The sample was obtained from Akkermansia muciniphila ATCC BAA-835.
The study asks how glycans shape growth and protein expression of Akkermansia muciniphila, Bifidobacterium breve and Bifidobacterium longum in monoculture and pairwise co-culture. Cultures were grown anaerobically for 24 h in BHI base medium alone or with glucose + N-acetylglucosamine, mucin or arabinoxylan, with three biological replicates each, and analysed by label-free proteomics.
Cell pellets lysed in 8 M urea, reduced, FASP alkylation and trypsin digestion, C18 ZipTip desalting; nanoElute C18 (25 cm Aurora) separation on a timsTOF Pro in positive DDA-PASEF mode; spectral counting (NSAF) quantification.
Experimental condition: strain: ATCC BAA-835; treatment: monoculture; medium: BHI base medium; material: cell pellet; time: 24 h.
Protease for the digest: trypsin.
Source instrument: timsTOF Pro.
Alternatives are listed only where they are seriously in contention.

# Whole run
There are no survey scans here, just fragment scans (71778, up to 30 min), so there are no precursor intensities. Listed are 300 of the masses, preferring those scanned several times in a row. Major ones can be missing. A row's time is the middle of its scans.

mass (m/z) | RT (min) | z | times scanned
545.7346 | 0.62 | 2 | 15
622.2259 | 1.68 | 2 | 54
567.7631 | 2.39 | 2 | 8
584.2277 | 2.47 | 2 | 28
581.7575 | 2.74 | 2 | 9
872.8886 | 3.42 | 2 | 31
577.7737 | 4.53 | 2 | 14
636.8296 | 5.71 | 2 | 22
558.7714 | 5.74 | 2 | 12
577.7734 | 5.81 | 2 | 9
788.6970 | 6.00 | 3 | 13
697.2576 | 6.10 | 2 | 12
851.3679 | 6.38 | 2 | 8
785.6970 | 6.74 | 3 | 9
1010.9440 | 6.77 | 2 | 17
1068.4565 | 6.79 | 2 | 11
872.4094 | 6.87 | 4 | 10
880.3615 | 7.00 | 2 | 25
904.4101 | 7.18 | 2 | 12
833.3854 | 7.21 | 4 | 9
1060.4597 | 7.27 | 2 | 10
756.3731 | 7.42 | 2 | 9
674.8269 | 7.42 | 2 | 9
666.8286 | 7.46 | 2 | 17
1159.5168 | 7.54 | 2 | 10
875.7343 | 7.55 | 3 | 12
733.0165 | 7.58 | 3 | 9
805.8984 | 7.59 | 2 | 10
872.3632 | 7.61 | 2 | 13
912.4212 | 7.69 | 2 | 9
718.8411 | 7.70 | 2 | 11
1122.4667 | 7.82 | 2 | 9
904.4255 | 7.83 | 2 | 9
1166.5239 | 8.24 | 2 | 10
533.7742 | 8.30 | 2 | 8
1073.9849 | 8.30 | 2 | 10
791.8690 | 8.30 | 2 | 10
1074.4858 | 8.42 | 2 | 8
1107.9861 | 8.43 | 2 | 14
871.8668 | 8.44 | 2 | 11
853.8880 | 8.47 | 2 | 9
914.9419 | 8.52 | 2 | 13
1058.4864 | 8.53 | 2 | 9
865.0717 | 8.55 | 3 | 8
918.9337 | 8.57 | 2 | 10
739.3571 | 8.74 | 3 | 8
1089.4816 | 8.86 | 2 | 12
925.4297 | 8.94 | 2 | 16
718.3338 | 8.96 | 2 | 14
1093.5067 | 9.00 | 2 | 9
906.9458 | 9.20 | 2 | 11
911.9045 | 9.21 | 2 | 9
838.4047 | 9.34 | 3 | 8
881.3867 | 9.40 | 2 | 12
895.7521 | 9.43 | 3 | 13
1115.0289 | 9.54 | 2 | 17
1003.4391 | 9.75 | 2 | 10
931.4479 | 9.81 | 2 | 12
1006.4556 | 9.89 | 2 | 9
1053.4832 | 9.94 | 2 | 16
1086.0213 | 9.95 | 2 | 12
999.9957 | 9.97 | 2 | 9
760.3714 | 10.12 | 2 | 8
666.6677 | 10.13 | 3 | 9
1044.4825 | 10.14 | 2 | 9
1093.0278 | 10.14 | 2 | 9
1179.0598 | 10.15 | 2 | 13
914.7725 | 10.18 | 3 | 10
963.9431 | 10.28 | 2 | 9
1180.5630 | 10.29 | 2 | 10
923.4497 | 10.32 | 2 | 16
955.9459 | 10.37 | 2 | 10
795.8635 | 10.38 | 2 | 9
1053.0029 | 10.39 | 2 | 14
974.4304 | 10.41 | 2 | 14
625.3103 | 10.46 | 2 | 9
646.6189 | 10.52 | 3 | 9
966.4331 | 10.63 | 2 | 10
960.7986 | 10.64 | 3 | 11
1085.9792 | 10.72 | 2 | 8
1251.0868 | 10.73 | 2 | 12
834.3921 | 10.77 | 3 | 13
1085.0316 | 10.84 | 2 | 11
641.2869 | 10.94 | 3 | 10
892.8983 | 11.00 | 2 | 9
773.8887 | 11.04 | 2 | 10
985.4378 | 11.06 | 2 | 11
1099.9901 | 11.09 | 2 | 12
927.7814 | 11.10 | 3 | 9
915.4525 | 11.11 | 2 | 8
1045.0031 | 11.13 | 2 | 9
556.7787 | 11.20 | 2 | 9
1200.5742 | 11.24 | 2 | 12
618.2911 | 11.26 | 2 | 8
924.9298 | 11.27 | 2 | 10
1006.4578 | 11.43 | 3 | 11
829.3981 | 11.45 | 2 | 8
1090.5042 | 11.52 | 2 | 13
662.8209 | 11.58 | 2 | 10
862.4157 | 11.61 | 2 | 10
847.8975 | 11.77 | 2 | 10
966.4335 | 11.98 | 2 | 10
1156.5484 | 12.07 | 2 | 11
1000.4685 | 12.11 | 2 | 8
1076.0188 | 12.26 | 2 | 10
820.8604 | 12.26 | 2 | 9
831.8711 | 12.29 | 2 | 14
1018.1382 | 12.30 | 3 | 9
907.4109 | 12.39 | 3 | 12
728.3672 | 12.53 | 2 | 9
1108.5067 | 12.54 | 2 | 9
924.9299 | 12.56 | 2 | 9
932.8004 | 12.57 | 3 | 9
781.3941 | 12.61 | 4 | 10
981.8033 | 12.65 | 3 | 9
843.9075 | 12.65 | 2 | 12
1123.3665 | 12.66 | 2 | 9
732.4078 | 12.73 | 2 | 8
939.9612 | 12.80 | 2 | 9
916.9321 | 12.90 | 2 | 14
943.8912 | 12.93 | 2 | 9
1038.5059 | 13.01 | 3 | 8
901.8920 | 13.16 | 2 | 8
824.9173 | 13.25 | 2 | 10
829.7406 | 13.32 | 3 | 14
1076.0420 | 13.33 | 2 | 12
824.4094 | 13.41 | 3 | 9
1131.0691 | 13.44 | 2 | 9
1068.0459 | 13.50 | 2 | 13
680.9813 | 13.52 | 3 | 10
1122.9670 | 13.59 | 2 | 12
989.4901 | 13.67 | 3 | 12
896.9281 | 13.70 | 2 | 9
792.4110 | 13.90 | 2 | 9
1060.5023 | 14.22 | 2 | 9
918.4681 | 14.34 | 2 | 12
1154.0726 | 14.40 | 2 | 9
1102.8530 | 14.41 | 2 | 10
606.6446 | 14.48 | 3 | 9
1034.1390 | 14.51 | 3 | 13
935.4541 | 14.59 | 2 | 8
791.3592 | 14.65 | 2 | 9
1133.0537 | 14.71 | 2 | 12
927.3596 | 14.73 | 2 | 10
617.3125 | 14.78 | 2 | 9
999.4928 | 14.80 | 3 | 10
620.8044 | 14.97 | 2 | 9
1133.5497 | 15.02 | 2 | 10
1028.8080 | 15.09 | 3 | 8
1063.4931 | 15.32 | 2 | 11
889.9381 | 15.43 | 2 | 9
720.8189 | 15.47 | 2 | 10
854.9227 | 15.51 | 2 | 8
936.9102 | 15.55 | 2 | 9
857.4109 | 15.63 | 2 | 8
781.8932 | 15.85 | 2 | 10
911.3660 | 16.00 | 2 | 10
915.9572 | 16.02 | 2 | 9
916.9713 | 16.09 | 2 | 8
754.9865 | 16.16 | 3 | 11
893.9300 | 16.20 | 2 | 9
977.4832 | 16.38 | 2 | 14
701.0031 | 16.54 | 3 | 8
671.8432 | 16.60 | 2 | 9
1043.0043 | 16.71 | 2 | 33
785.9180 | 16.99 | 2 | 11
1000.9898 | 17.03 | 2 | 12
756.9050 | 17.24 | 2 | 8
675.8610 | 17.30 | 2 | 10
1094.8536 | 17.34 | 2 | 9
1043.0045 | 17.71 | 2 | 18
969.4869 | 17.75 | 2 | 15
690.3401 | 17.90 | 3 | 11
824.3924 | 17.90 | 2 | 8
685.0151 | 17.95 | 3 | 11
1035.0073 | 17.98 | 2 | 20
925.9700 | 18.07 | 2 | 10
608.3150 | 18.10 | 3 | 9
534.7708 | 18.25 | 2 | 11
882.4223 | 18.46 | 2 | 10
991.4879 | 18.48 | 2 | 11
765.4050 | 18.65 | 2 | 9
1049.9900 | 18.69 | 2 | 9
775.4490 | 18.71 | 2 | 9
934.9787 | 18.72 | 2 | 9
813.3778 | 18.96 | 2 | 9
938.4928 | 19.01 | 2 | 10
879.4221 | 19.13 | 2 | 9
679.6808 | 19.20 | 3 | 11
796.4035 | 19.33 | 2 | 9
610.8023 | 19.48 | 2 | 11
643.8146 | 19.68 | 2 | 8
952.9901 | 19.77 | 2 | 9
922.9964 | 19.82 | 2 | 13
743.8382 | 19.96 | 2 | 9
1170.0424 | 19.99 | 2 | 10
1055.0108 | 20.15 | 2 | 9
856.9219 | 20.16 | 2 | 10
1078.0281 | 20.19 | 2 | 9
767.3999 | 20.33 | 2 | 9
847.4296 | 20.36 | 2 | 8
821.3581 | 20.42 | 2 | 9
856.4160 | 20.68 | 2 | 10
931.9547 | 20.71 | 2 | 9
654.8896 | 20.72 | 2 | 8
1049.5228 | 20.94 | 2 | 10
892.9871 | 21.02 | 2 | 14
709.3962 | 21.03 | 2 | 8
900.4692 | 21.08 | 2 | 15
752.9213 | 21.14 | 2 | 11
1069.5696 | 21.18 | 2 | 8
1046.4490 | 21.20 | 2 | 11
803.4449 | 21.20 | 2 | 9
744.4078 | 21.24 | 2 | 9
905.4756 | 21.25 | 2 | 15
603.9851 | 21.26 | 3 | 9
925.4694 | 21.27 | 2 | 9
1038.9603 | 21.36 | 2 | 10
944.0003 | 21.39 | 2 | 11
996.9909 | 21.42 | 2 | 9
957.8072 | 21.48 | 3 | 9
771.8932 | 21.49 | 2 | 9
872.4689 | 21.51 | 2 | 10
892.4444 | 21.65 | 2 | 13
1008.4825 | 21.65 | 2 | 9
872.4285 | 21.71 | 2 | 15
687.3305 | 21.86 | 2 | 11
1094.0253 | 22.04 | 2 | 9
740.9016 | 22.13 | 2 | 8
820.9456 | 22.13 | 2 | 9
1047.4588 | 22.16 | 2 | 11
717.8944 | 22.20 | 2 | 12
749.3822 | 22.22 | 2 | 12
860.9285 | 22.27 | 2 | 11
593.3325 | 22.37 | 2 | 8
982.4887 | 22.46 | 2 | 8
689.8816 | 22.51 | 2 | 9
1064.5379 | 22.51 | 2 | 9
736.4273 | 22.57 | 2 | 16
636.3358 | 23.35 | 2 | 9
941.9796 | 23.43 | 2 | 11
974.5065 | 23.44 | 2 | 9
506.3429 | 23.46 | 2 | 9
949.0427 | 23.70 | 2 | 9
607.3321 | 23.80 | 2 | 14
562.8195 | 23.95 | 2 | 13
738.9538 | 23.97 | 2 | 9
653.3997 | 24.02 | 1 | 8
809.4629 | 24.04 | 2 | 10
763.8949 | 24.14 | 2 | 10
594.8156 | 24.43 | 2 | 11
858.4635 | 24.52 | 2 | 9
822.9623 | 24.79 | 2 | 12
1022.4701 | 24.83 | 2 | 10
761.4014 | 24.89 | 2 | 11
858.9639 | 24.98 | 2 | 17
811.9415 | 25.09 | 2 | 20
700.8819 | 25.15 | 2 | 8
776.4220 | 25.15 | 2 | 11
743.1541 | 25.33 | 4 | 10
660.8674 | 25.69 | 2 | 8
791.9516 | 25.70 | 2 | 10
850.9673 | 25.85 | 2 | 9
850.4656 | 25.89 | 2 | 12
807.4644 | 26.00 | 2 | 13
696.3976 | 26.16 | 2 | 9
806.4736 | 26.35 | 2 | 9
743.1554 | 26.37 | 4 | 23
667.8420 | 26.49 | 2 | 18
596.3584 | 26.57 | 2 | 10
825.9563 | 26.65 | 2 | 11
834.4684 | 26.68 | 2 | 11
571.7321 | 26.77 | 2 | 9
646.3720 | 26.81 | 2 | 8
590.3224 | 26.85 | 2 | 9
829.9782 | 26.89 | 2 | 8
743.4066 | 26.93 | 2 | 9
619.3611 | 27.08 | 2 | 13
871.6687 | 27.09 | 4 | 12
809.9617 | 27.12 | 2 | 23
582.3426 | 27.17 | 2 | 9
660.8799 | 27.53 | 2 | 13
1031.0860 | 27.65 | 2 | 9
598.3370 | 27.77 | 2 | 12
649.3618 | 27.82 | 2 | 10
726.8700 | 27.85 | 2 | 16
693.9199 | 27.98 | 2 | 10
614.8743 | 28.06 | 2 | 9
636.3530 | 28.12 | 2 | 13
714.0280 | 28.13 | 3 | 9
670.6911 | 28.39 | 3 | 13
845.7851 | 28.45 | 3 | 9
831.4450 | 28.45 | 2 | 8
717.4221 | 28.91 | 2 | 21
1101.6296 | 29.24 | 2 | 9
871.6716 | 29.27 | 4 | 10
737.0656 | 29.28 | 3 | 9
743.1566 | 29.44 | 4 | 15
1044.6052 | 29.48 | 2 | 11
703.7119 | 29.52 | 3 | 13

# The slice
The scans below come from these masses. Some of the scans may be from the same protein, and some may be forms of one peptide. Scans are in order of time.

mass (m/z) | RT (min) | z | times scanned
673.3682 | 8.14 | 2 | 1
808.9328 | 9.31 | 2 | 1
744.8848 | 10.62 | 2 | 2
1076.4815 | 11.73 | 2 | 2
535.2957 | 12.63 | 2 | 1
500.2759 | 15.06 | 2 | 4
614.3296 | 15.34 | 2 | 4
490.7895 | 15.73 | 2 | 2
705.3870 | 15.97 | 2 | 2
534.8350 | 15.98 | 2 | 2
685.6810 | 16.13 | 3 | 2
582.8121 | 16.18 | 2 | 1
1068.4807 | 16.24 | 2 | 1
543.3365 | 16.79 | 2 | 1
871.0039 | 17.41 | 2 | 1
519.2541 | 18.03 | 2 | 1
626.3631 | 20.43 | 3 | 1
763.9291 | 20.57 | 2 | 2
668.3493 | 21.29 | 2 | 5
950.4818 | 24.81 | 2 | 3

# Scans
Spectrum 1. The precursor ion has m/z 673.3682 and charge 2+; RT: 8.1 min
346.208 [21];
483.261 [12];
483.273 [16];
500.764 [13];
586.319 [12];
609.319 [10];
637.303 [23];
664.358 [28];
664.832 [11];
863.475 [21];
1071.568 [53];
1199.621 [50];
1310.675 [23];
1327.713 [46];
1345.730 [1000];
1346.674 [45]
Peak assignments: 346.208 -> y3+ | 483.273 -> y4+ | 637.303 -> b5+ | 863.475 -> b7+ | 500.764 -> b8++ | 1071.568 -> b9+ | 1199.621 -> b10+ | 664.358 -> parent-H2O++ | 1345.730 -> parent+
Best candidate: LHRDDLLHAQK (0.99)
Source protein: Thioredoxin domain-containing protein (Amuc_1484, B2UL33)

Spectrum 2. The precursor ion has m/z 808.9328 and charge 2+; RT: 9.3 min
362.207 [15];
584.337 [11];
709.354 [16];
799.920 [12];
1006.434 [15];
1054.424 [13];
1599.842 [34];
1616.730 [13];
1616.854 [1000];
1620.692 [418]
Peak assignments: 362.207 -> y3+ | 709.354 -> y13++ | 584.337 -> b6+ | 799.920 -> parent-H2O++ | 1616.854 -> parent+
Best candidate: KAAEALNTQQSLTNK (0.60)
Source protein: Thioredoxin domain-containing protein (Amuc_1484, B2UL33), if the peptide is right

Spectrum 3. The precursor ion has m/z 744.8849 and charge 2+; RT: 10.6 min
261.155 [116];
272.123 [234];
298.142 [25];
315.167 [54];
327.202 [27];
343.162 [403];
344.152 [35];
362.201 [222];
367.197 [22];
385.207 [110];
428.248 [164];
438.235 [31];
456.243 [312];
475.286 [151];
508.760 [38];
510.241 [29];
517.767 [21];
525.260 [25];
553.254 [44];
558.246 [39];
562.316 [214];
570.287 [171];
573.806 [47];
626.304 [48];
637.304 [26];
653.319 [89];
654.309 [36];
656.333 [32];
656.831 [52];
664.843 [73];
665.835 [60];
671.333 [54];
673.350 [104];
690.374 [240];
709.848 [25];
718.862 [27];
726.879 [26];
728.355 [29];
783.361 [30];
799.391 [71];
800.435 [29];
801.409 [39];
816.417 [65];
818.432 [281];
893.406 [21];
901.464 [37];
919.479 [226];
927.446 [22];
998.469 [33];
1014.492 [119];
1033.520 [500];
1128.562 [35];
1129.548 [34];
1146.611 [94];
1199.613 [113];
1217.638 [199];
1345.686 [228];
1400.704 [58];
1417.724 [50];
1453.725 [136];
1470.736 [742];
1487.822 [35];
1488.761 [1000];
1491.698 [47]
Peak assignments: 261.155 -> y2+ | 362.201 -> y3+ | 475.286 -> y4+ | 562.316 -> y5+ | 690.374 -> y6+ | 818.432 -> y7+ | 919.479 -> y8+ | 1033.520 -> y9+ | 1146.611 -> y10+ | 573.806 -> y10++ | 1217.638 -> y11+ | 1417.724 -> y13+ | 272.123 -> b3+ | 343.162 -> b4+ | 456.243 -> b5+ | 570.287 -> b6+ | 671.333 -> b7+ | 799.391 -> b8+ | 927.446 -> b9+ | 1014.492 -> b10+ | 673.350 -> y6-NH3+ | 801.409 -> y7-NH3+ | 901.464 -> y8-H2O+ | 664.843 -> y12-H2O++ | 1400.704 -> y13-NH3+ | 438.235 -> b5-H2O+ | 553.254 -> b6-NH3+ | 653.319 -> b7-H2O+ | 654.309 -> b7-NH3+ | 315.167 -> a4+ | 428.248 -> a5+ | 1488.761 -> parent+ | 344.152 -> int(NTQ) | 385.207 -> int(AEAL)
Best candidate: AAEALNTQQSLTNK (0.99)
Source protein: Thioredoxin domain-containing protein (Amuc_1484, B2UL33)

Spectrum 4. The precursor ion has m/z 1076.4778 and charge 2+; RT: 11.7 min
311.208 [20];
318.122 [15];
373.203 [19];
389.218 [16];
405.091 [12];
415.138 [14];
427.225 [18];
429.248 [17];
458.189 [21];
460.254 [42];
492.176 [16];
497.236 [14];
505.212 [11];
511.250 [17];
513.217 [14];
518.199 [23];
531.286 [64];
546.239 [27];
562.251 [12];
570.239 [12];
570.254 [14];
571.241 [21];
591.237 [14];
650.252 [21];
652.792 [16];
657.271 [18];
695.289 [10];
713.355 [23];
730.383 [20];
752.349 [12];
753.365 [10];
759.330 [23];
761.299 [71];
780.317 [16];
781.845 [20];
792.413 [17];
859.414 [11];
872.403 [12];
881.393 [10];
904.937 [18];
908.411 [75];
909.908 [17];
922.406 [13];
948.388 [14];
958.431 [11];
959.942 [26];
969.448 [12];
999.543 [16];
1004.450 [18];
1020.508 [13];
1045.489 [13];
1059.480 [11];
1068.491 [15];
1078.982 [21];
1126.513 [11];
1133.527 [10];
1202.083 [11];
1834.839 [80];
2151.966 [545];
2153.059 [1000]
Peak assignments: 389.218 -> y3+ | 460.254 -> y4+ | 531.286 -> y5+ | 730.383 -> y7+ | 1834.839 -> y17+ | 591.237 -> b5+ | 713.355 -> y7-NH3+ | 1059.480 -> y10-NH3+ | 959.942 -> y18-NH3++ | 761.299 -> b7-H2O+ | 2151.966 -> parent+
Best candidate: SETWSTSPAEAM[Oxidation]QQAAAQNK (0.85)
Source protein: Thioredoxin domain-containing protein (Amuc_1484, B2UL33)

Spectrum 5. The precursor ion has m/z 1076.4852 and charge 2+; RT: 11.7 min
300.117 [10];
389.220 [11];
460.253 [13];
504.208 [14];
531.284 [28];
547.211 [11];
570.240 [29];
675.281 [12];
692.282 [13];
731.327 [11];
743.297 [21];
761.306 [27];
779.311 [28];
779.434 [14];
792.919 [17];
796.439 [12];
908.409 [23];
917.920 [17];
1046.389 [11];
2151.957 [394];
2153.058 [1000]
Same precursor as scan 4 and at about the same time. Recurring here: scan 4's y3+, y4+ and y5+.
Peak assignments: 389.220 -> y3+ | 460.253 -> y4+ | 531.284 -> y5+ | 917.920 -> y17++ | 504.208 -> b4+ | 692.282 -> b6+ | 779.311 -> b7+ | 300.117 -> b3-H2O+ | 761.306 -> b7-H2O+ | 2151.957 -> parent+
Best candidate: SETWSTSPAEAM[Oxidation]QQAAAQNK (0.85)
Source protein: Thioredoxin domain-containing protein (Amuc_1484, B2UL33)

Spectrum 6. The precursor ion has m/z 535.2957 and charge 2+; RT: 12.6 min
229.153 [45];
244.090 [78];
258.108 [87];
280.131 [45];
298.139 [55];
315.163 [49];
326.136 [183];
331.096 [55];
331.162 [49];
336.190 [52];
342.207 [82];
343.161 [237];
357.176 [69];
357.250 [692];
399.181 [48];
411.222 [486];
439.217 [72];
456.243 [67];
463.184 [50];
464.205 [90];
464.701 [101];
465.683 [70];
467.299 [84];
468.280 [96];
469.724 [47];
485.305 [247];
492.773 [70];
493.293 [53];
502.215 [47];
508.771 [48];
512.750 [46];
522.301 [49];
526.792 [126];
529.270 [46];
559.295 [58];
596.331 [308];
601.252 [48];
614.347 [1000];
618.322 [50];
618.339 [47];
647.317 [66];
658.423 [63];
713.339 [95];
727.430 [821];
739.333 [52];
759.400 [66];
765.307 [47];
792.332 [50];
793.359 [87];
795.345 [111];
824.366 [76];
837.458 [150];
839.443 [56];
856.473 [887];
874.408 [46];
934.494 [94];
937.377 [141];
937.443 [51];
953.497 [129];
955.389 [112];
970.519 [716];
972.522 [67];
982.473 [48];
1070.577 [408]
Peak assignments: 357.250 -> y3+ | 485.305 -> y4+ | 614.347 -> y5+ | 727.430 -> y6+ | 856.473 -> y7+ | 970.519 -> y8+ | 343.161 -> b3+ | 456.243 -> b4+ | 713.339 -> b6+ | 468.280 -> y4-NH3+ | 596.331 -> y5-H2O+ | 839.443 -> y7-NH3+ | 953.497 -> y8-NH3+ | 326.136 -> b3-NH3+ | 439.217 -> b4-NH3+ | 793.359 -> b7-NH3+ | 315.163 -> a3+ | 244.090 -> int(NE) | 258.108 -> int(EQ) | 357.176 -> int(NEL)
Best candidate: VNELEQPLK (0.99)
Source protein: Thioredoxin domain-containing protein (Amuc_1484, B2UL33)

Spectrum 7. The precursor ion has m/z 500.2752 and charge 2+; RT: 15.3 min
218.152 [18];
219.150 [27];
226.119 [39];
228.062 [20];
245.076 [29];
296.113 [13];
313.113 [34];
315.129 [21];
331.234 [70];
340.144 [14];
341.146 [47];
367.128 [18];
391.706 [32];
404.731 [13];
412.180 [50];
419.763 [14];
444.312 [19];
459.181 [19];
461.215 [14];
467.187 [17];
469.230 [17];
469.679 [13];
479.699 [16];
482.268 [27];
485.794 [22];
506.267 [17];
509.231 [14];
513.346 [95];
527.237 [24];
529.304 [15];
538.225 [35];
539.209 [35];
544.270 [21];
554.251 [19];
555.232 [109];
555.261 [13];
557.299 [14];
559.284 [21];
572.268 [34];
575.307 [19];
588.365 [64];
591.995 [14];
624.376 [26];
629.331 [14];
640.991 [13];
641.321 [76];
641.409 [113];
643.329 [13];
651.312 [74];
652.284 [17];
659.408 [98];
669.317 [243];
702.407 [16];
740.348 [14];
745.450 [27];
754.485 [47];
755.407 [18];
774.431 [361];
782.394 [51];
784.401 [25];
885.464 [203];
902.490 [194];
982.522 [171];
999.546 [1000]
Peak assignments: 218.152 -> y2+ | 331.234 -> y3+ | 444.312 -> y4+ | 588.365 -> y6+ | 659.408 -> y7+ | 774.431 -> y8+ | 902.490 -> y9+ | 226.119 -> b2+ | 341.146 -> b3+ | 412.180 -> b4+ | 669.317 -> b7+ | 782.394 -> b8+ | 641.409 -> y7-H2O+ | 885.464 -> y9-NH3+ | 538.225 -> b6-H2O+ | 539.209 -> b6-NH3+ | 651.312 -> b7-H2O+ | 652.284 -> b7-NH3+ | 641.321 -> a7+ | 999.546 -> parent+ | 315.129 -> int(QDA)
Best candidate: PQDASGILAK (0.99)
Source protein: Thioredoxin domain-containing protein (Amuc_1484, B2UL33)

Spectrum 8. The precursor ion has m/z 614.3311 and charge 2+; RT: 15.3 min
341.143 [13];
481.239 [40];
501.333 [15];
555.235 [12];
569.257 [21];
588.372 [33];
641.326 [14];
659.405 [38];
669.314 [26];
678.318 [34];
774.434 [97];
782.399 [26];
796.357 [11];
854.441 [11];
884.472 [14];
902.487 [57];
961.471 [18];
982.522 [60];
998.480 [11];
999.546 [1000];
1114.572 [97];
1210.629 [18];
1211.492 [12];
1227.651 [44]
Compared with scan 7, the neutral mass is about 228.11 Da heavier. Shared peaks include that scan's y6+, y7+, y8+ and y9+. Shifted by that mass: that scan's b3+ to 569.257 (b5+ here).
Peak assignments: 501.333 -> y5+ | 588.372 -> y6+ | 659.405 -> y7+ | 774.434 -> y8+ | 902.487 -> y9+ | 999.546 -> y10+ | 1114.572 -> y11+ | 569.257 -> b5+ | 884.472 -> y9-H2O+ | 982.522 -> y10-NH3+ | 1227.651 -> parent+ | 341.143 -> int(DPQ)
Best candidate: LDPQDASGILAK (0.99)
Source protein: Thioredoxin domain-containing protein (Amuc_1484, B2UL33)

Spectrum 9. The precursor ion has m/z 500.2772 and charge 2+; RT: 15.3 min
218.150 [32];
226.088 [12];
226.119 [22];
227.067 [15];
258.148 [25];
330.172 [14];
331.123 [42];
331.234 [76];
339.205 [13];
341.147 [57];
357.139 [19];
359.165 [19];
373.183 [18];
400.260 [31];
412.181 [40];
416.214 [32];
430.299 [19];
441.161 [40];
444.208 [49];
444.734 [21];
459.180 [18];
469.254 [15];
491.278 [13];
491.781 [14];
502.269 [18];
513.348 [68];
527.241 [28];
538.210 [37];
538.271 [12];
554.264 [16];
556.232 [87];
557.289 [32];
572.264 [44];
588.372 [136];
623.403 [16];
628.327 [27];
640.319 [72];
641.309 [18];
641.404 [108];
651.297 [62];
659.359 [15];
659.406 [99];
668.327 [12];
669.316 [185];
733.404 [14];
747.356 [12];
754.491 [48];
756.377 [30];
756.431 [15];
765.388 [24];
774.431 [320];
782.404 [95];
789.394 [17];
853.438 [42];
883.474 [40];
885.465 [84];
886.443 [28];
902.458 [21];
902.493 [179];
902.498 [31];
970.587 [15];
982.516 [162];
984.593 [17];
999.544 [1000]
The same precursor as scan 7 and at about the same time. The peaks in common include that scan's b7+, b8+, y2+, y3+, y6+, y7+, y8+ and y9+.
Peak assignments: 218.150 -> y2+ | 331.234 -> y3+ | 588.372 -> y6+ | 659.406 -> y7+ | 774.431 -> y8+ | 902.493 -> y9+ | 226.119 -> b2+ | 341.147 -> b3+ | 412.181 -> b4+ | 556.232 -> b6+ | 669.316 -> b7+ | 782.404 -> b8+ | 853.438 -> b9+ | 641.404 -> y7-H2O+ | 756.431 -> y8-H2O+ | 885.465 -> y9-NH3+ | 651.297 -> b7-H2O+ | 765.388 -> b8-NH3+ | 491.278 -> parent-H2O++ | 999.544 -> parent+ | 331.123 -> int(DASG) | 491.781 -> parent-H2O++ M+1
Best candidate: PQDASGILAK (0.99)
Source protein: Thioredoxin domain-containing protein (Amuc_1484, B2UL33)

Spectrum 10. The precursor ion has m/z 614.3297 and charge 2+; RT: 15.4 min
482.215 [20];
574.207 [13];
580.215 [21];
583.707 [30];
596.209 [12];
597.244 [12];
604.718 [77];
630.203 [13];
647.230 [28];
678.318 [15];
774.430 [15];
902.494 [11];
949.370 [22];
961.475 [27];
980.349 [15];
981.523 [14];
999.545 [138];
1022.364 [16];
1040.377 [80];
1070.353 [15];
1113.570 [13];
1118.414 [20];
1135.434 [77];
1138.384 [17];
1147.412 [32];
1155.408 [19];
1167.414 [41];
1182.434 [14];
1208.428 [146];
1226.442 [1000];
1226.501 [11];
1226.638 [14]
Same precursor as scan 8 and at about the same time. Recurring here: that scan's y8+, y9+ and y10+.
Peak assignments: 774.430 -> y8+ | 902.494 -> y9+ | 999.545 -> y10+ | 981.523 -> y10-H2O+
Best candidate: LDPQDASGILAK (0.90)
Source protein: Thioredoxin domain-containing protein (Amuc_1484, B2UL33)

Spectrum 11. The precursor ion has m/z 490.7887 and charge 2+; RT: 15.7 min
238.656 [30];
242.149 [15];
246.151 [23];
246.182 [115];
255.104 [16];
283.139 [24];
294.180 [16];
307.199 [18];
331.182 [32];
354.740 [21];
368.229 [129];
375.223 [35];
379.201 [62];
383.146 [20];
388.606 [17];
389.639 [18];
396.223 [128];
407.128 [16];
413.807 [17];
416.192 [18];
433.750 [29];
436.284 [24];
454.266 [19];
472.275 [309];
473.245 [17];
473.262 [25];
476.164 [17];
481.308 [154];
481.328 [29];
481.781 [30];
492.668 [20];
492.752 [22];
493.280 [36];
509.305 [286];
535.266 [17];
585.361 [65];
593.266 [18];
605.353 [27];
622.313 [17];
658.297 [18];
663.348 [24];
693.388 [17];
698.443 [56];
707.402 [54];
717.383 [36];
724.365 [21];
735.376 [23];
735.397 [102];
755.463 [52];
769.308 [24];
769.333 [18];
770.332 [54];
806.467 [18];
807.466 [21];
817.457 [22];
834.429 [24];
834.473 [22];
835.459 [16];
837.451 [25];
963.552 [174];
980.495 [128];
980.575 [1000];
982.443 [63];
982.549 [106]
Peak assignments: 246.182 -> y2+ | 375.223 -> y3+ | 472.275 -> y4+ | 585.361 -> y5+ | 698.443 -> y6+ | 755.463 -> y7+ | 283.139 -> b3+ | 396.223 -> b4+ | 509.305 -> b5+ | 735.397 -> b7+ | 834.473 -> b8+ | 454.266 -> y4-H2O+ | 835.459 -> y8-NH3+ | 379.201 -> b4-NH3+ | 246.151 -> b5-H2O++ | 717.383 -> b7-H2O+ | 368.229 -> a4+ | 707.402 -> a7+ | 481.781 -> parent-H2O++ | 980.575 -> parent+
Best candidate: KN[Ammonia-loss]GLLPEVK (0.75)
Source protein: Thioredoxin domain-containing protein (Amuc_1484, B2UL33), if the peptide is right

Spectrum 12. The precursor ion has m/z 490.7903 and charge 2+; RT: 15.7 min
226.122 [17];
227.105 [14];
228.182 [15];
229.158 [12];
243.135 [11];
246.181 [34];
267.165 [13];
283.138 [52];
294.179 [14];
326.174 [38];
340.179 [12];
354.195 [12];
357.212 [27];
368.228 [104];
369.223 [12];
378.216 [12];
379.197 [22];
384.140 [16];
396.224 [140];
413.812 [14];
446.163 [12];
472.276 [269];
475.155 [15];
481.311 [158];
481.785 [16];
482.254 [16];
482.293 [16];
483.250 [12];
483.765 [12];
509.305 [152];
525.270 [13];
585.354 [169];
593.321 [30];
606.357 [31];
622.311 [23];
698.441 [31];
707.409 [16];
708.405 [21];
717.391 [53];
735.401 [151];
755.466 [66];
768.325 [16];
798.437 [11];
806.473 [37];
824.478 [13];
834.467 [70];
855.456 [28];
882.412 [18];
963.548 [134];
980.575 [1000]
Peak assignments: 246.181 -> y2+ | 472.276 -> y4+ | 585.354 -> y5+ | 698.441 -> y6+ | 755.466 -> y7+ | 226.122 -> b2+ | 283.138 -> b3+ | 396.224 -> b4+ | 509.305 -> b5+ | 606.357 -> b6+ | 735.401 -> b7+ | 834.467 -> b8+ | 229.158 -> y2-NH3+ | 357.212 -> y3-H2O+ | 378.216 -> b4-H2O+ | 379.197 -> b4-NH3+ | 717.391 -> b7-H2O+ | 368.228 -> a4+ | 481.311 -> a5+ | 707.409 -> a7+ | 806.473 -> a8+ | 481.785 -> parent-H2O++ | 980.575 -> parent+
Best candidate: KN[Ammonia-loss]GLLPEVK (0.75)
Source protein: Thioredoxin domain-containing protein (Amuc_1484, B2UL33), if the peptide is right

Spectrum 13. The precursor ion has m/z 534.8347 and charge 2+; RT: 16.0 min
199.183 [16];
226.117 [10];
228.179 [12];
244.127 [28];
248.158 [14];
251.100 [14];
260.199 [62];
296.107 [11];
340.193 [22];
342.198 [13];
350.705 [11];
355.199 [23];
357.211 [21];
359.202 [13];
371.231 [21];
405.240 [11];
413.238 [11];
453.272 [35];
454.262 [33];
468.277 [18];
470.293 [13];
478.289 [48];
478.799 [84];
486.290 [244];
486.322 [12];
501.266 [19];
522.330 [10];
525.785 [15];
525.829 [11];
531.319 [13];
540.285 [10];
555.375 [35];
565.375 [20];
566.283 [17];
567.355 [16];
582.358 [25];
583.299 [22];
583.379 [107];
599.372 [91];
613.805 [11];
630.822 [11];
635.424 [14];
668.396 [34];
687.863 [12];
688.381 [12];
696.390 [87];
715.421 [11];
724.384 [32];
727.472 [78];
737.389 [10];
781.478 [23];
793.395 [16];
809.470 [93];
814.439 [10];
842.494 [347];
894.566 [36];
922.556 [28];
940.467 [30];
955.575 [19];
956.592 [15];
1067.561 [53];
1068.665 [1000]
Peak assignments: 260.199 -> y2+ | 486.290 -> y4+ | 599.372 -> y5+ | 727.472 -> y6+ | 842.494 -> y7+ | 955.575 -> y8+ | 478.289 -> y8++ | 342.198 -> b3+ | 470.293 -> b4+ | 583.379 -> b5+ | 809.470 -> b7+ | 405.240 -> b7++ | 922.556 -> b8+ | 371.231 -> y3-H2O+ | 468.277 -> y4-H2O+ | 413.238 -> y7-NH3++ | 453.272 -> b4-NH3+ | 565.375 -> b5-H2O+ | 199.183 -> a2+ | 781.478 -> a7+ | 894.566 -> a8+ | 525.829 -> parent-H2O++ | 1068.665 -> parent+ | 244.127 -> int(DK) | 357.211 -> int(LDK) | 454.262 -> int(DKLP)
Best candidate: LLDKLPEIK (0.99)
Source protein: Thioredoxin domain-containing protein (Amuc_1484, B2UL33)

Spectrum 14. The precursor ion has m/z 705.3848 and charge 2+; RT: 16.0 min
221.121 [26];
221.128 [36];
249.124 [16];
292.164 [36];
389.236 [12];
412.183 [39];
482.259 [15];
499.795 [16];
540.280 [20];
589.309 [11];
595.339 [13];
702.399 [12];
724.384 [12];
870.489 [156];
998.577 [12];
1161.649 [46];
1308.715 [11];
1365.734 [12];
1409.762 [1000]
Peak assignments: 389.236 -> y3+ | 589.309 -> y5+ | 702.399 -> y6+ | 870.489 -> y8+ | 998.577 -> y9+ | 499.795 -> y9++ | 1161.649 -> y10+ | 1308.715 -> y11+ | 249.124 -> b2+ | 412.183 -> b3+ | 540.280 -> b4+ | 221.128 -> a2+ | 1409.762 -> parent+ | 482.259 -> int(PALAE) | 595.339 -> int(PALAEL)
Best candidate: TFYKPALAELEK (0.99)
Source protein: Thioredoxin domain-containing protein (Amuc_1484, B2UL33)

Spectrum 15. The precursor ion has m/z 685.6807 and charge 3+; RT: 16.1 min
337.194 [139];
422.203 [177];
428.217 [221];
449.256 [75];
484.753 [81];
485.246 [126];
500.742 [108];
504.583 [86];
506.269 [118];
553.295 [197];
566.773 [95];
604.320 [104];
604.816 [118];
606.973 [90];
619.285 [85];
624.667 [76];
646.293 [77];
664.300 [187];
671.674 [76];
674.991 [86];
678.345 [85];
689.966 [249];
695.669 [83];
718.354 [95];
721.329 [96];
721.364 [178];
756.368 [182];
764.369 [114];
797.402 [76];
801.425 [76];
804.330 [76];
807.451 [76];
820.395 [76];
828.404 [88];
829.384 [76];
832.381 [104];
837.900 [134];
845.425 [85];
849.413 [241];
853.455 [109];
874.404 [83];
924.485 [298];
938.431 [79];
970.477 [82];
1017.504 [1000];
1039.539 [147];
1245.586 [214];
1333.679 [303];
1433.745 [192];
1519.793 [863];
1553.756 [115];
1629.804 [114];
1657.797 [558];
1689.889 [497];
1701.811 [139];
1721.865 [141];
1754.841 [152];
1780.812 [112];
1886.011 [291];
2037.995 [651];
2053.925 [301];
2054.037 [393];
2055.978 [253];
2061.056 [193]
Peak assignments: 721.364 -> y6+ | 849.413 -> y7+ | 1017.504 -> y9+ | 1721.865 -> y16+ | 853.455 -> b8+ | 924.485 -> b9+ | 1433.745 -> b14+ | 832.381 -> y7-NH3+ | 500.742 -> y9-NH3++ | 970.477 -> y18-H2O++
Best candidate: PVHTVVGYANPAQVMQDTK (0.85)
Source protein: Thioredoxin domain-containing protein (Amuc_1484, B2UL33)

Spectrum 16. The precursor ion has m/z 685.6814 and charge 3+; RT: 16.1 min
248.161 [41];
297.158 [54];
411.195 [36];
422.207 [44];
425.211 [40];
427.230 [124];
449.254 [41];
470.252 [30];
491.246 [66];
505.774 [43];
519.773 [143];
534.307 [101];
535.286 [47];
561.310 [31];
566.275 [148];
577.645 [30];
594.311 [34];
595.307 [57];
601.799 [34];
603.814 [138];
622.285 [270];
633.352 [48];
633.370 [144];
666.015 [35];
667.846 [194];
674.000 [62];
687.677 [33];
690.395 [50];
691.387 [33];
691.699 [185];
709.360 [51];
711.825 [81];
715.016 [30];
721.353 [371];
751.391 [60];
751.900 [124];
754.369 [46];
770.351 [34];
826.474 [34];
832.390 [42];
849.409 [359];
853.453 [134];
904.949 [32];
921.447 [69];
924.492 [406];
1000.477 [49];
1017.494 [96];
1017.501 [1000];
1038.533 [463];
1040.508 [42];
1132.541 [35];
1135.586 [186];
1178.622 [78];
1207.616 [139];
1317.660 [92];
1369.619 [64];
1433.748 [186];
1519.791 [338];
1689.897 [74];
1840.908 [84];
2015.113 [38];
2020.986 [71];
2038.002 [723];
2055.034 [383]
Same precursor as scan 15 and at about the same time. Shared peaks include scan 15's b8+, b9+, b14+, y6+, y7+ and y9+.
Peak assignments: 248.161 -> y2+ | 491.246 -> y4+ | 622.285 -> y5+ | 721.353 -> y6+ | 849.409 -> y7+ | 425.211 -> y7++ | 1017.501 -> y9+ | 566.275 -> y10++ | 601.799 -> y11++ | 534.307 -> b5+ | 633.370 -> b6+ | 690.395 -> b7+ | 853.453 -> b8+ | 427.230 -> b8++ | 924.492 -> b9+ | 1038.533 -> b10+ | 519.773 -> b10++ | 1135.586 -> b11+ | 603.814 -> b12++ | 667.846 -> b13++ | 1433.748 -> b14+ | 832.390 -> y7-NH3+ | 1000.477 -> y9-NH3+ | 1840.908 -> y17-H2O+ | 921.447 -> y17-NH3++ | 595.307 -> b12-NH3++ | 1317.660 -> b13-NH3+ | 2055.034 -> parent+ | 411.195 -> int(NPAQ)
Best candidate: PVHTVVGYANPAQVMQDTK (0.99)
Source protein: Thioredoxin domain-containing protein (Amuc_1484, B2UL33)

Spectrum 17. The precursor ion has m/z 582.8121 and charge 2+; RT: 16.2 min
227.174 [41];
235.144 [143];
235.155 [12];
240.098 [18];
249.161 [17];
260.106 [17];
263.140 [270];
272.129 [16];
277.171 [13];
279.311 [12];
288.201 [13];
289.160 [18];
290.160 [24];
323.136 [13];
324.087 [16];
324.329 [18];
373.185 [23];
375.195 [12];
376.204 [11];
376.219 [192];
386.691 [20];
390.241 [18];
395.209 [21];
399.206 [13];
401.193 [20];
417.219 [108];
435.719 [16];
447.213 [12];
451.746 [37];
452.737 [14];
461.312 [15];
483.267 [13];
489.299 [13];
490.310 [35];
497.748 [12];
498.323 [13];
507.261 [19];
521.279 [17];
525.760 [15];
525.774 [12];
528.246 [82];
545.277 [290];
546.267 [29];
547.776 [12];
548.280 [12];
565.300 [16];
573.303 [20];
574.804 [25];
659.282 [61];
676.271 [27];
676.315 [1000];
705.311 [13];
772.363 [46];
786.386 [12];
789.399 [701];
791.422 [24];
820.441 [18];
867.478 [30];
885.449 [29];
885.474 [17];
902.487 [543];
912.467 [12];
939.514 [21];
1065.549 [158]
Peak assignments: 289.160 -> y2+ | 417.219 -> y3+ | 545.277 -> y4+ | 676.315 -> y5+ | 789.399 -> y6+ | 395.209 -> y6++ | 902.487 -> y7+ | 451.746 -> y7++ | 1065.549 -> y8+ | 263.140 -> b2+ | 376.219 -> b3+ | 489.299 -> b4+ | 399.206 -> y3-H2O+ | 528.246 -> y4-NH3+ | 659.282 -> y5-NH3+ | 772.363 -> y6-NH3+ | 386.691 -> y6-NH3++ | 885.449 -> y7-NH3+ | 235.144 -> a2+ | 461.312 -> a4+ | 227.174 -> int(LL) | 260.106 -> int(MQ) | 390.241 -> int(YLL) | 521.279 -> int(YLLM)
Best candidate: VYLLMQQNR (0.99)
Source protein: Thioredoxin domain-containing protein (Amuc_1484, B2UL33)

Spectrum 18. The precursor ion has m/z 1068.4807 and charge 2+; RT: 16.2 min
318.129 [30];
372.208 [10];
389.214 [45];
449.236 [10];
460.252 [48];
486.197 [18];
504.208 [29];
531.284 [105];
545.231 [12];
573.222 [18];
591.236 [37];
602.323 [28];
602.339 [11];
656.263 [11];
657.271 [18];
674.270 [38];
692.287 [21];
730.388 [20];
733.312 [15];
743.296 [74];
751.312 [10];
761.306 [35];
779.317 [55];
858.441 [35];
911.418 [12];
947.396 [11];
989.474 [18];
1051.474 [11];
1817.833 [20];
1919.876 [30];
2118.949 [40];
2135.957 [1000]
Against scan 4, the neutral mass is about 15.99 Da lighter. Recurring here: scan 4's b5+, y3+, y4+, y5+ and y7+.
Peak assignments: 389.214 -> y3+ | 460.252 -> y4+ | 531.284 -> y5+ | 602.323 -> y6+ | 730.388 -> y7+ | 858.441 -> y8+ | 989.474 -> y9+ | 1919.876 -> y18+ | 318.129 -> b3+ | 504.208 -> b4+ | 591.236 -> b5+ | 692.287 -> b6+ | 779.317 -> b7+ | 947.396 -> b9+ | 486.197 -> b4-H2O+ | 573.222 -> b5-H2O+ | 674.270 -> b6-H2O+ | 761.306 -> b7-H2O+ | 2135.957 -> parent+
Best candidate: SETWSTSPAEAMQQAAAQNK (0.99)
Source protein: Thioredoxin domain-containing protein (Amuc_1484, B2UL33)

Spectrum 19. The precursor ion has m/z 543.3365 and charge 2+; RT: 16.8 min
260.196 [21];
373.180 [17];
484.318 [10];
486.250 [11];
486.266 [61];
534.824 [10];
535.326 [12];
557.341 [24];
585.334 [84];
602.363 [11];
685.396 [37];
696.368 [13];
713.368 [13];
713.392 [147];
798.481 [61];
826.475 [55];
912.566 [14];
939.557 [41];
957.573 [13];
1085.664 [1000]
Peak assignments: 260.196 -> y2+ | 373.180 -> b3+ | 486.266 -> b4+ | 585.334 -> b5+ | 713.392 -> b6+ | 826.475 -> b7+ | 939.557 -> b8+ | 696.368 -> b6-NH3+ | 557.341 -> a5+ | 685.396 -> a6+ | 798.481 -> a7+ | 534.824 -> parent-NH3++ | 1085.664 -> parent+ | 535.326 -> parent-NH3++ M+1
Best candidate: RDTLVQLLK (0.99)
Source protein: Thioredoxin domain-containing protein (Amuc_1484, B2UL33)

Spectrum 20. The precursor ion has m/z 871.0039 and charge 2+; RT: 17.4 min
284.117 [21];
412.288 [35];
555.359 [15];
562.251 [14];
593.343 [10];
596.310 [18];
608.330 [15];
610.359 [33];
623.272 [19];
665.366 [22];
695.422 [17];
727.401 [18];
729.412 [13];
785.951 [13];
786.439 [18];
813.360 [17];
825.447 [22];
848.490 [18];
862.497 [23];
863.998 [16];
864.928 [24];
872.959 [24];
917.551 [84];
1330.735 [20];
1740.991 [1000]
Peak assignments: 610.359 -> y6+ | 917.551 -> y9+ | 665.366 -> y13++ | 729.412 -> y14++ | 785.951 -> y15++ | 412.288 -> b4+ | 695.422 -> b7+ | 727.401 -> b15++ | 593.343 -> y6-NH3+ | 608.330 -> y12-NH3++ | 862.497 -> parent-NH3++ | 1740.991 -> parent+
Best candidate: GLLKPGEEPPLPPGAIR (0.90)
Source protein: Thioredoxin domain-containing protein (Amuc_1484, B2UL33)

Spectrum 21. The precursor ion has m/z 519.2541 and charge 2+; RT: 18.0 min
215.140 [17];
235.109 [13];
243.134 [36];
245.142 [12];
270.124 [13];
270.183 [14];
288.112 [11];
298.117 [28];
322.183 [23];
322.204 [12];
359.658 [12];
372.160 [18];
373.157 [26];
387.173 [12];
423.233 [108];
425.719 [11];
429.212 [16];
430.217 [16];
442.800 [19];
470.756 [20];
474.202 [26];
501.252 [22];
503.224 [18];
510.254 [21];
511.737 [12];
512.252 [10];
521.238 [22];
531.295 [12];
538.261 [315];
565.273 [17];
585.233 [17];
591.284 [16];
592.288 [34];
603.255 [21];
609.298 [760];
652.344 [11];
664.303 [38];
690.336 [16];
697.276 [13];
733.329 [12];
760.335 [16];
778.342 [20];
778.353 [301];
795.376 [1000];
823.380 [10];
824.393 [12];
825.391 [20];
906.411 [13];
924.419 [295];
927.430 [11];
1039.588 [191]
Peak assignments: 322.183 -> y2+ | 423.233 -> y3+ | 538.261 -> y4+ | 609.298 -> y5+ | 795.376 -> y6+ | 924.419 -> y7+ | 243.134 -> b2+ | 429.212 -> b3+ | 521.238 -> y4-NH3+ | 591.284 -> y5-H2O+ | 778.353 -> y6-NH3+ | 906.411 -> y7-H2O+ | 215.140 -> a2+ | 510.254 -> parent-H2O++
Best candidate: LEWADTFR (0.99)
Source protein: Thioredoxin domain-containing protein (Amuc_1484, B2UL33)

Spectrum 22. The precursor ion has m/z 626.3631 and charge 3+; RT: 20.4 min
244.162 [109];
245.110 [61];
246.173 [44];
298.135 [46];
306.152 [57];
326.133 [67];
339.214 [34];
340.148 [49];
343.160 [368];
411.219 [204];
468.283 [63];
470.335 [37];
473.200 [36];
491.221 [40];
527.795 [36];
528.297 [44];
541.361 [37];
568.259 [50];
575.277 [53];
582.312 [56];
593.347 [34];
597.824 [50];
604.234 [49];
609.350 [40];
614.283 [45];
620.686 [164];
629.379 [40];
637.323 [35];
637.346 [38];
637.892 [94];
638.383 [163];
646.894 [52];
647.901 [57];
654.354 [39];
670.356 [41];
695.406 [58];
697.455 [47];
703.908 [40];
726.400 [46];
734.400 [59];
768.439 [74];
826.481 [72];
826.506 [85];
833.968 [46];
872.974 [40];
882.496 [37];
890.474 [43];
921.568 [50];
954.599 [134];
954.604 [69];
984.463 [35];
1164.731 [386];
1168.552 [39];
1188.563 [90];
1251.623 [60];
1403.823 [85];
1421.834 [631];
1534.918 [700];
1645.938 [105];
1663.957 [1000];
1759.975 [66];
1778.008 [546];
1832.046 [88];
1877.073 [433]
Compared with scan 6, this peptide measures about 807.49 Da heavier. Shared peaks include scan 6's b3+. Shifted by that mass: scan 6's y3+ to 1164.731 (y11+ here), y5+ to 1421.834 (y13+ here), y6+ to 1534.918 (y14+ here), y7+ to 1663.957 (y15+ here), y8+ to 1778.008 (y16+ here).
Peak assignments: 244.162 -> y2+ | 470.335 -> y4+ | 541.361 -> y5+ | 697.455 -> y7+ | 826.506 -> y8+ | 954.599 -> y9+ | 1164.731 -> y11+ | 646.894 -> y12++ | 1421.834 -> y13+ | 1534.918 -> y14+ | 1663.957 -> y15+ | 1778.008 -> y16+ | 343.160 -> b3+ | 637.892 -> y12-H2O++ | 638.383 -> y12-NH3++ | 1403.823 -> y13-H2O+ | 1645.938 -> y15-H2O+ | 1759.975 -> y16-H2O+ | 326.133 -> b3-NH3+ | 568.259 -> b5-NH3+ | 582.312 -> b10-NH3++ | 620.686 -> parent-NH3+++ | 1877.073 -> parent+ | 468.283 -> int(PLKE)
Best candidate: VNELEQPLKEGVALLPK (0.99)
Source protein: Thioredoxin domain-containing protein (Amuc_1484, B2UL33)

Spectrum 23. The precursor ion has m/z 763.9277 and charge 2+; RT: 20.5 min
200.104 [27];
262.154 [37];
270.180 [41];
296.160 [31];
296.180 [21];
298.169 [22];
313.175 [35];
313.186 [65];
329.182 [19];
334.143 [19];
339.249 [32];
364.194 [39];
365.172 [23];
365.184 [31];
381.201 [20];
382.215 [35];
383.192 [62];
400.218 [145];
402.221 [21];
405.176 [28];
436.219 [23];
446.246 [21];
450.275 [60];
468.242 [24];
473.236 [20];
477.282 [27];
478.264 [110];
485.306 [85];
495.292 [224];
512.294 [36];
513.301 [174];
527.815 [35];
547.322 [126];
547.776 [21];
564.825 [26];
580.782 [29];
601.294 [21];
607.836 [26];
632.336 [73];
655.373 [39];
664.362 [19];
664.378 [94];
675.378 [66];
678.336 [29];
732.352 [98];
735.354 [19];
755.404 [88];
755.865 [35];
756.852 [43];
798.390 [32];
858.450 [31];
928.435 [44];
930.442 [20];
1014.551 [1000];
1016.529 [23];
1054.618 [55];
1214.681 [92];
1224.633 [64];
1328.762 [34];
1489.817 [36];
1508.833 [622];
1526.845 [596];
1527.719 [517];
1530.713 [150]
Peak assignments: 262.154 -> y2+ | 547.322 -> y5+ | 675.378 -> y6+ | 1014.551 -> y9+ | 1214.681 -> y11+ | 607.836 -> y11++ | 664.378 -> y12++ | 200.104 -> b2+ | 313.186 -> b3+ | 400.218 -> b4+ | 513.301 -> b5+ | 655.373 -> y12-H2O++ | 296.160 -> b3-NH3+ | 382.215 -> b4-H2O+ | 383.192 -> b4-NH3+ | 495.292 -> b5-H2O+ | 485.306 -> a5+ | 755.404 -> parent-NH3++ | 1526.845 -> parent+ | 468.242 -> int(PEIQ)
Best candidate: QALSLPEIQTAISR (0.99)
Source protein: Thioredoxin domain-containing protein (Amuc_1484, B2UL33)

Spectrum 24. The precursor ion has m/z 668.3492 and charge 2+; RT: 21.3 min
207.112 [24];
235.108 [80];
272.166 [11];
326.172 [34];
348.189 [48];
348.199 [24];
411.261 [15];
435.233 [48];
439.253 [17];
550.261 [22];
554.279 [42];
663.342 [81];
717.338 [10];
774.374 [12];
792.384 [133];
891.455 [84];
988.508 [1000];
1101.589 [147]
Peak assignments: 435.233 -> y3+ | 550.261 -> y4+ | 663.342 -> y5+ | 792.384 -> y6+ | 891.455 -> y7+ | 988.508 -> y8+ | 1101.589 -> y9+ | 235.108 -> b2+ | 348.189 -> b3+ | 774.374 -> y6-H2O+ | 207.112 -> a2+ | 326.172 -> int(PVE) | 439.253 -> int(IPVE) | 554.279 -> int(PVELD) | 717.338 -> int(PVELDY)
Best candidate: SFIPVELDYPR (0.99)
Source protein: Thioredoxin domain-containing protein (Amuc_1484, B2UL33)

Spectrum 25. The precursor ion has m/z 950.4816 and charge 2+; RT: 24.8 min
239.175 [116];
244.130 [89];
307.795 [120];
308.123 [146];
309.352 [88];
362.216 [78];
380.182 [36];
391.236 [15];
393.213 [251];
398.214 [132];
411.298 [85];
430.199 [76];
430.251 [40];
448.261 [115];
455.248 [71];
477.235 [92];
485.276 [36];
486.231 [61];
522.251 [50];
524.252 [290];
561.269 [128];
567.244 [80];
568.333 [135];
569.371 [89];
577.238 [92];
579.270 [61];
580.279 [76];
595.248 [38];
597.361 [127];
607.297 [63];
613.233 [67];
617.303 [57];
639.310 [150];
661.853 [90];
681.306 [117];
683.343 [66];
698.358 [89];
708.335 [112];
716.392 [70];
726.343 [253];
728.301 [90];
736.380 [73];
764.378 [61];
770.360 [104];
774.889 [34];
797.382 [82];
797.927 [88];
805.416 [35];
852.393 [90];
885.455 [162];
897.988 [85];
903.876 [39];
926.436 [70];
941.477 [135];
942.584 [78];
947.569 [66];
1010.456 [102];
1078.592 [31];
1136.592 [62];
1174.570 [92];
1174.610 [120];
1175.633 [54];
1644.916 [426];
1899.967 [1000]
Peak assignments: 617.303 -> y6+ | 764.378 -> y7+ | 1174.610 -> y11+ | 308.123 -> b3+ | 522.251 -> b5+ | 579.270 -> b6+ | 726.343 -> b7+ | 1136.592 -> b11+ | 561.269 -> b6-H2O+ | 708.335 -> b7-H2O+ | 941.477 -> parent-H2O++
Best candidate: SYGITGFPTLVFADAQGR (0.75)
Source protein: Thioredoxin domain-containing protein (Amuc_1484, B2UL33), if the peptide is right

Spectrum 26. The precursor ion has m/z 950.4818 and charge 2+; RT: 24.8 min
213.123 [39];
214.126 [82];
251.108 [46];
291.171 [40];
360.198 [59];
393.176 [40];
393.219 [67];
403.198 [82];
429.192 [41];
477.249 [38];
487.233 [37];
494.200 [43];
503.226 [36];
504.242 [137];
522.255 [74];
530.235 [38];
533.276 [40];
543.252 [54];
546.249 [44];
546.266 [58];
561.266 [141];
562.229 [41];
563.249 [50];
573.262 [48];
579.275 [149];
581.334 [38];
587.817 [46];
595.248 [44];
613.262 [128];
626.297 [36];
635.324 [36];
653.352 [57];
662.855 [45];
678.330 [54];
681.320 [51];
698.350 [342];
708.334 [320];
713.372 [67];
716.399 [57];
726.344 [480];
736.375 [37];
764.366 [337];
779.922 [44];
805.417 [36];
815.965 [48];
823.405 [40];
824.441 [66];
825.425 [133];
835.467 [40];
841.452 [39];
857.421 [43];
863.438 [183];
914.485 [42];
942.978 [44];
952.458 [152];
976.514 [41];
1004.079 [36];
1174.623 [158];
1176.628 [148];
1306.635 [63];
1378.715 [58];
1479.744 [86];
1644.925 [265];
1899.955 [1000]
Peak assignments: 360.198 -> y3+ | 546.266 -> y5+ | 764.366 -> y7+ | 863.438 -> y8+ | 976.514 -> y9+ | 1174.623 -> y11+ | 587.817 -> y11++ | 1378.715 -> y13+ | 1479.744 -> y14+ | 825.425 -> y16++ | 251.108 -> b2+ | 522.255 -> b5+ | 579.275 -> b6+ | 726.344 -> b7+ | 823.405 -> b8+ | 403.198 -> b4-H2O+ | 504.242 -> b5-H2O+ | 561.266 -> b6-H2O+ | 708.334 -> b7-H2O+ | 698.350 -> a7+ | 1899.955 -> parent+
Best candidate: SYGITGFPTLVFADAQGR (0.99)
Source protein: Thioredoxin domain-containing protein (Amuc_1484, B2UL33)

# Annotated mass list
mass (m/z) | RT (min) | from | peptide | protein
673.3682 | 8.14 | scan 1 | LHRDDLLHAQK | Thioredoxin domain-containing protein (B2UL33)
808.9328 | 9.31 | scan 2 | KAAEALNTQQSLTNK (uncertain) | Thioredoxin domain-containing protein (B2UL33), if the peptide is right
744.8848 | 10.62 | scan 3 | AAEALNTQQSLTNK | Thioredoxin domain-containing protein (B2UL33)
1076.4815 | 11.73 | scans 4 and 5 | SETWSTSPAEAM[Oxidation]QQAAAQNK | Thioredoxin domain-containing protein (B2UL33)
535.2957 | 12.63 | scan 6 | VNELEQPLK | Thioredoxin domain-containing protein (B2UL33)
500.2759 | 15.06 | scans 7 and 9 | PQDASGILAK | Thioredoxin domain-containing protein (B2UL33)
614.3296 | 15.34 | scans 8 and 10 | LDPQDASGILAK | Thioredoxin domain-containing protein (B2UL33)
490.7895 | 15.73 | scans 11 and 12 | KN[Ammonia-loss]GLLPEVK (uncertain) | Thioredoxin domain-containing protein (B2UL33), if the peptide is right
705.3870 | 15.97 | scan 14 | TFYKPALAELEK | Thioredoxin domain-containing protein (B2UL33)
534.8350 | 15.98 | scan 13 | LLDKLPEIK | Thioredoxin domain-containing protein (B2UL33)
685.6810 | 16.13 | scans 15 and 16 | PVHTVVGYANPAQVMQDTK | Thioredoxin domain-containing protein (B2UL33)
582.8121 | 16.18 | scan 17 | VYLLMQQNR | Thioredoxin domain-containing protein (B2UL33)
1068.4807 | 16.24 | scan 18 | SETWSTSPAEAMQQAAAQNK | Thioredoxin domain-containing protein (B2UL33)
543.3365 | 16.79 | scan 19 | RDTLVQLLK | Thioredoxin domain-containing protein (B2UL33)
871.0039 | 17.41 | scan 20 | GLLKPGEEPPLPPGAIR | Thioredoxin domain-containing protein (B2UL33)
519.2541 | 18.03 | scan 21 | LEWADTFR | Thioredoxin domain-containing protein (B2UL33)
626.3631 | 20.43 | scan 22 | VNELEQPLKEGVALLPK | Thioredoxin domain-containing protein (B2UL33)
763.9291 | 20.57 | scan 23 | QALSLPEIQTAISR | Thioredoxin domain-containing protein (B2UL33)
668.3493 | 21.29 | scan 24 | SFIPVELDYPR | Thioredoxin domain-containing protein (B2UL33)
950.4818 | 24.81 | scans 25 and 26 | SYGITGFPTLVFADAQGR | Thioredoxin domain-containing protein (B2UL33)

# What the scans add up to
- Scans 1, 3, 4, 5, 6, 7, 8, 9, 10, 13, 14, 15, 16, 17, 18, 19, 20, 21, 22, 23, 24 and 26: 17 peptides of Thioredoxin domain-containing protein (Amuc_1484, B2UL33). These scans cover residues 20-39, 60-84, 102-138, 140-153, 164-172, 181-223, 264-289, 299-307 and 311-327 of its 339 residues. Scans 2, 11, 12 and 25 may belong here too.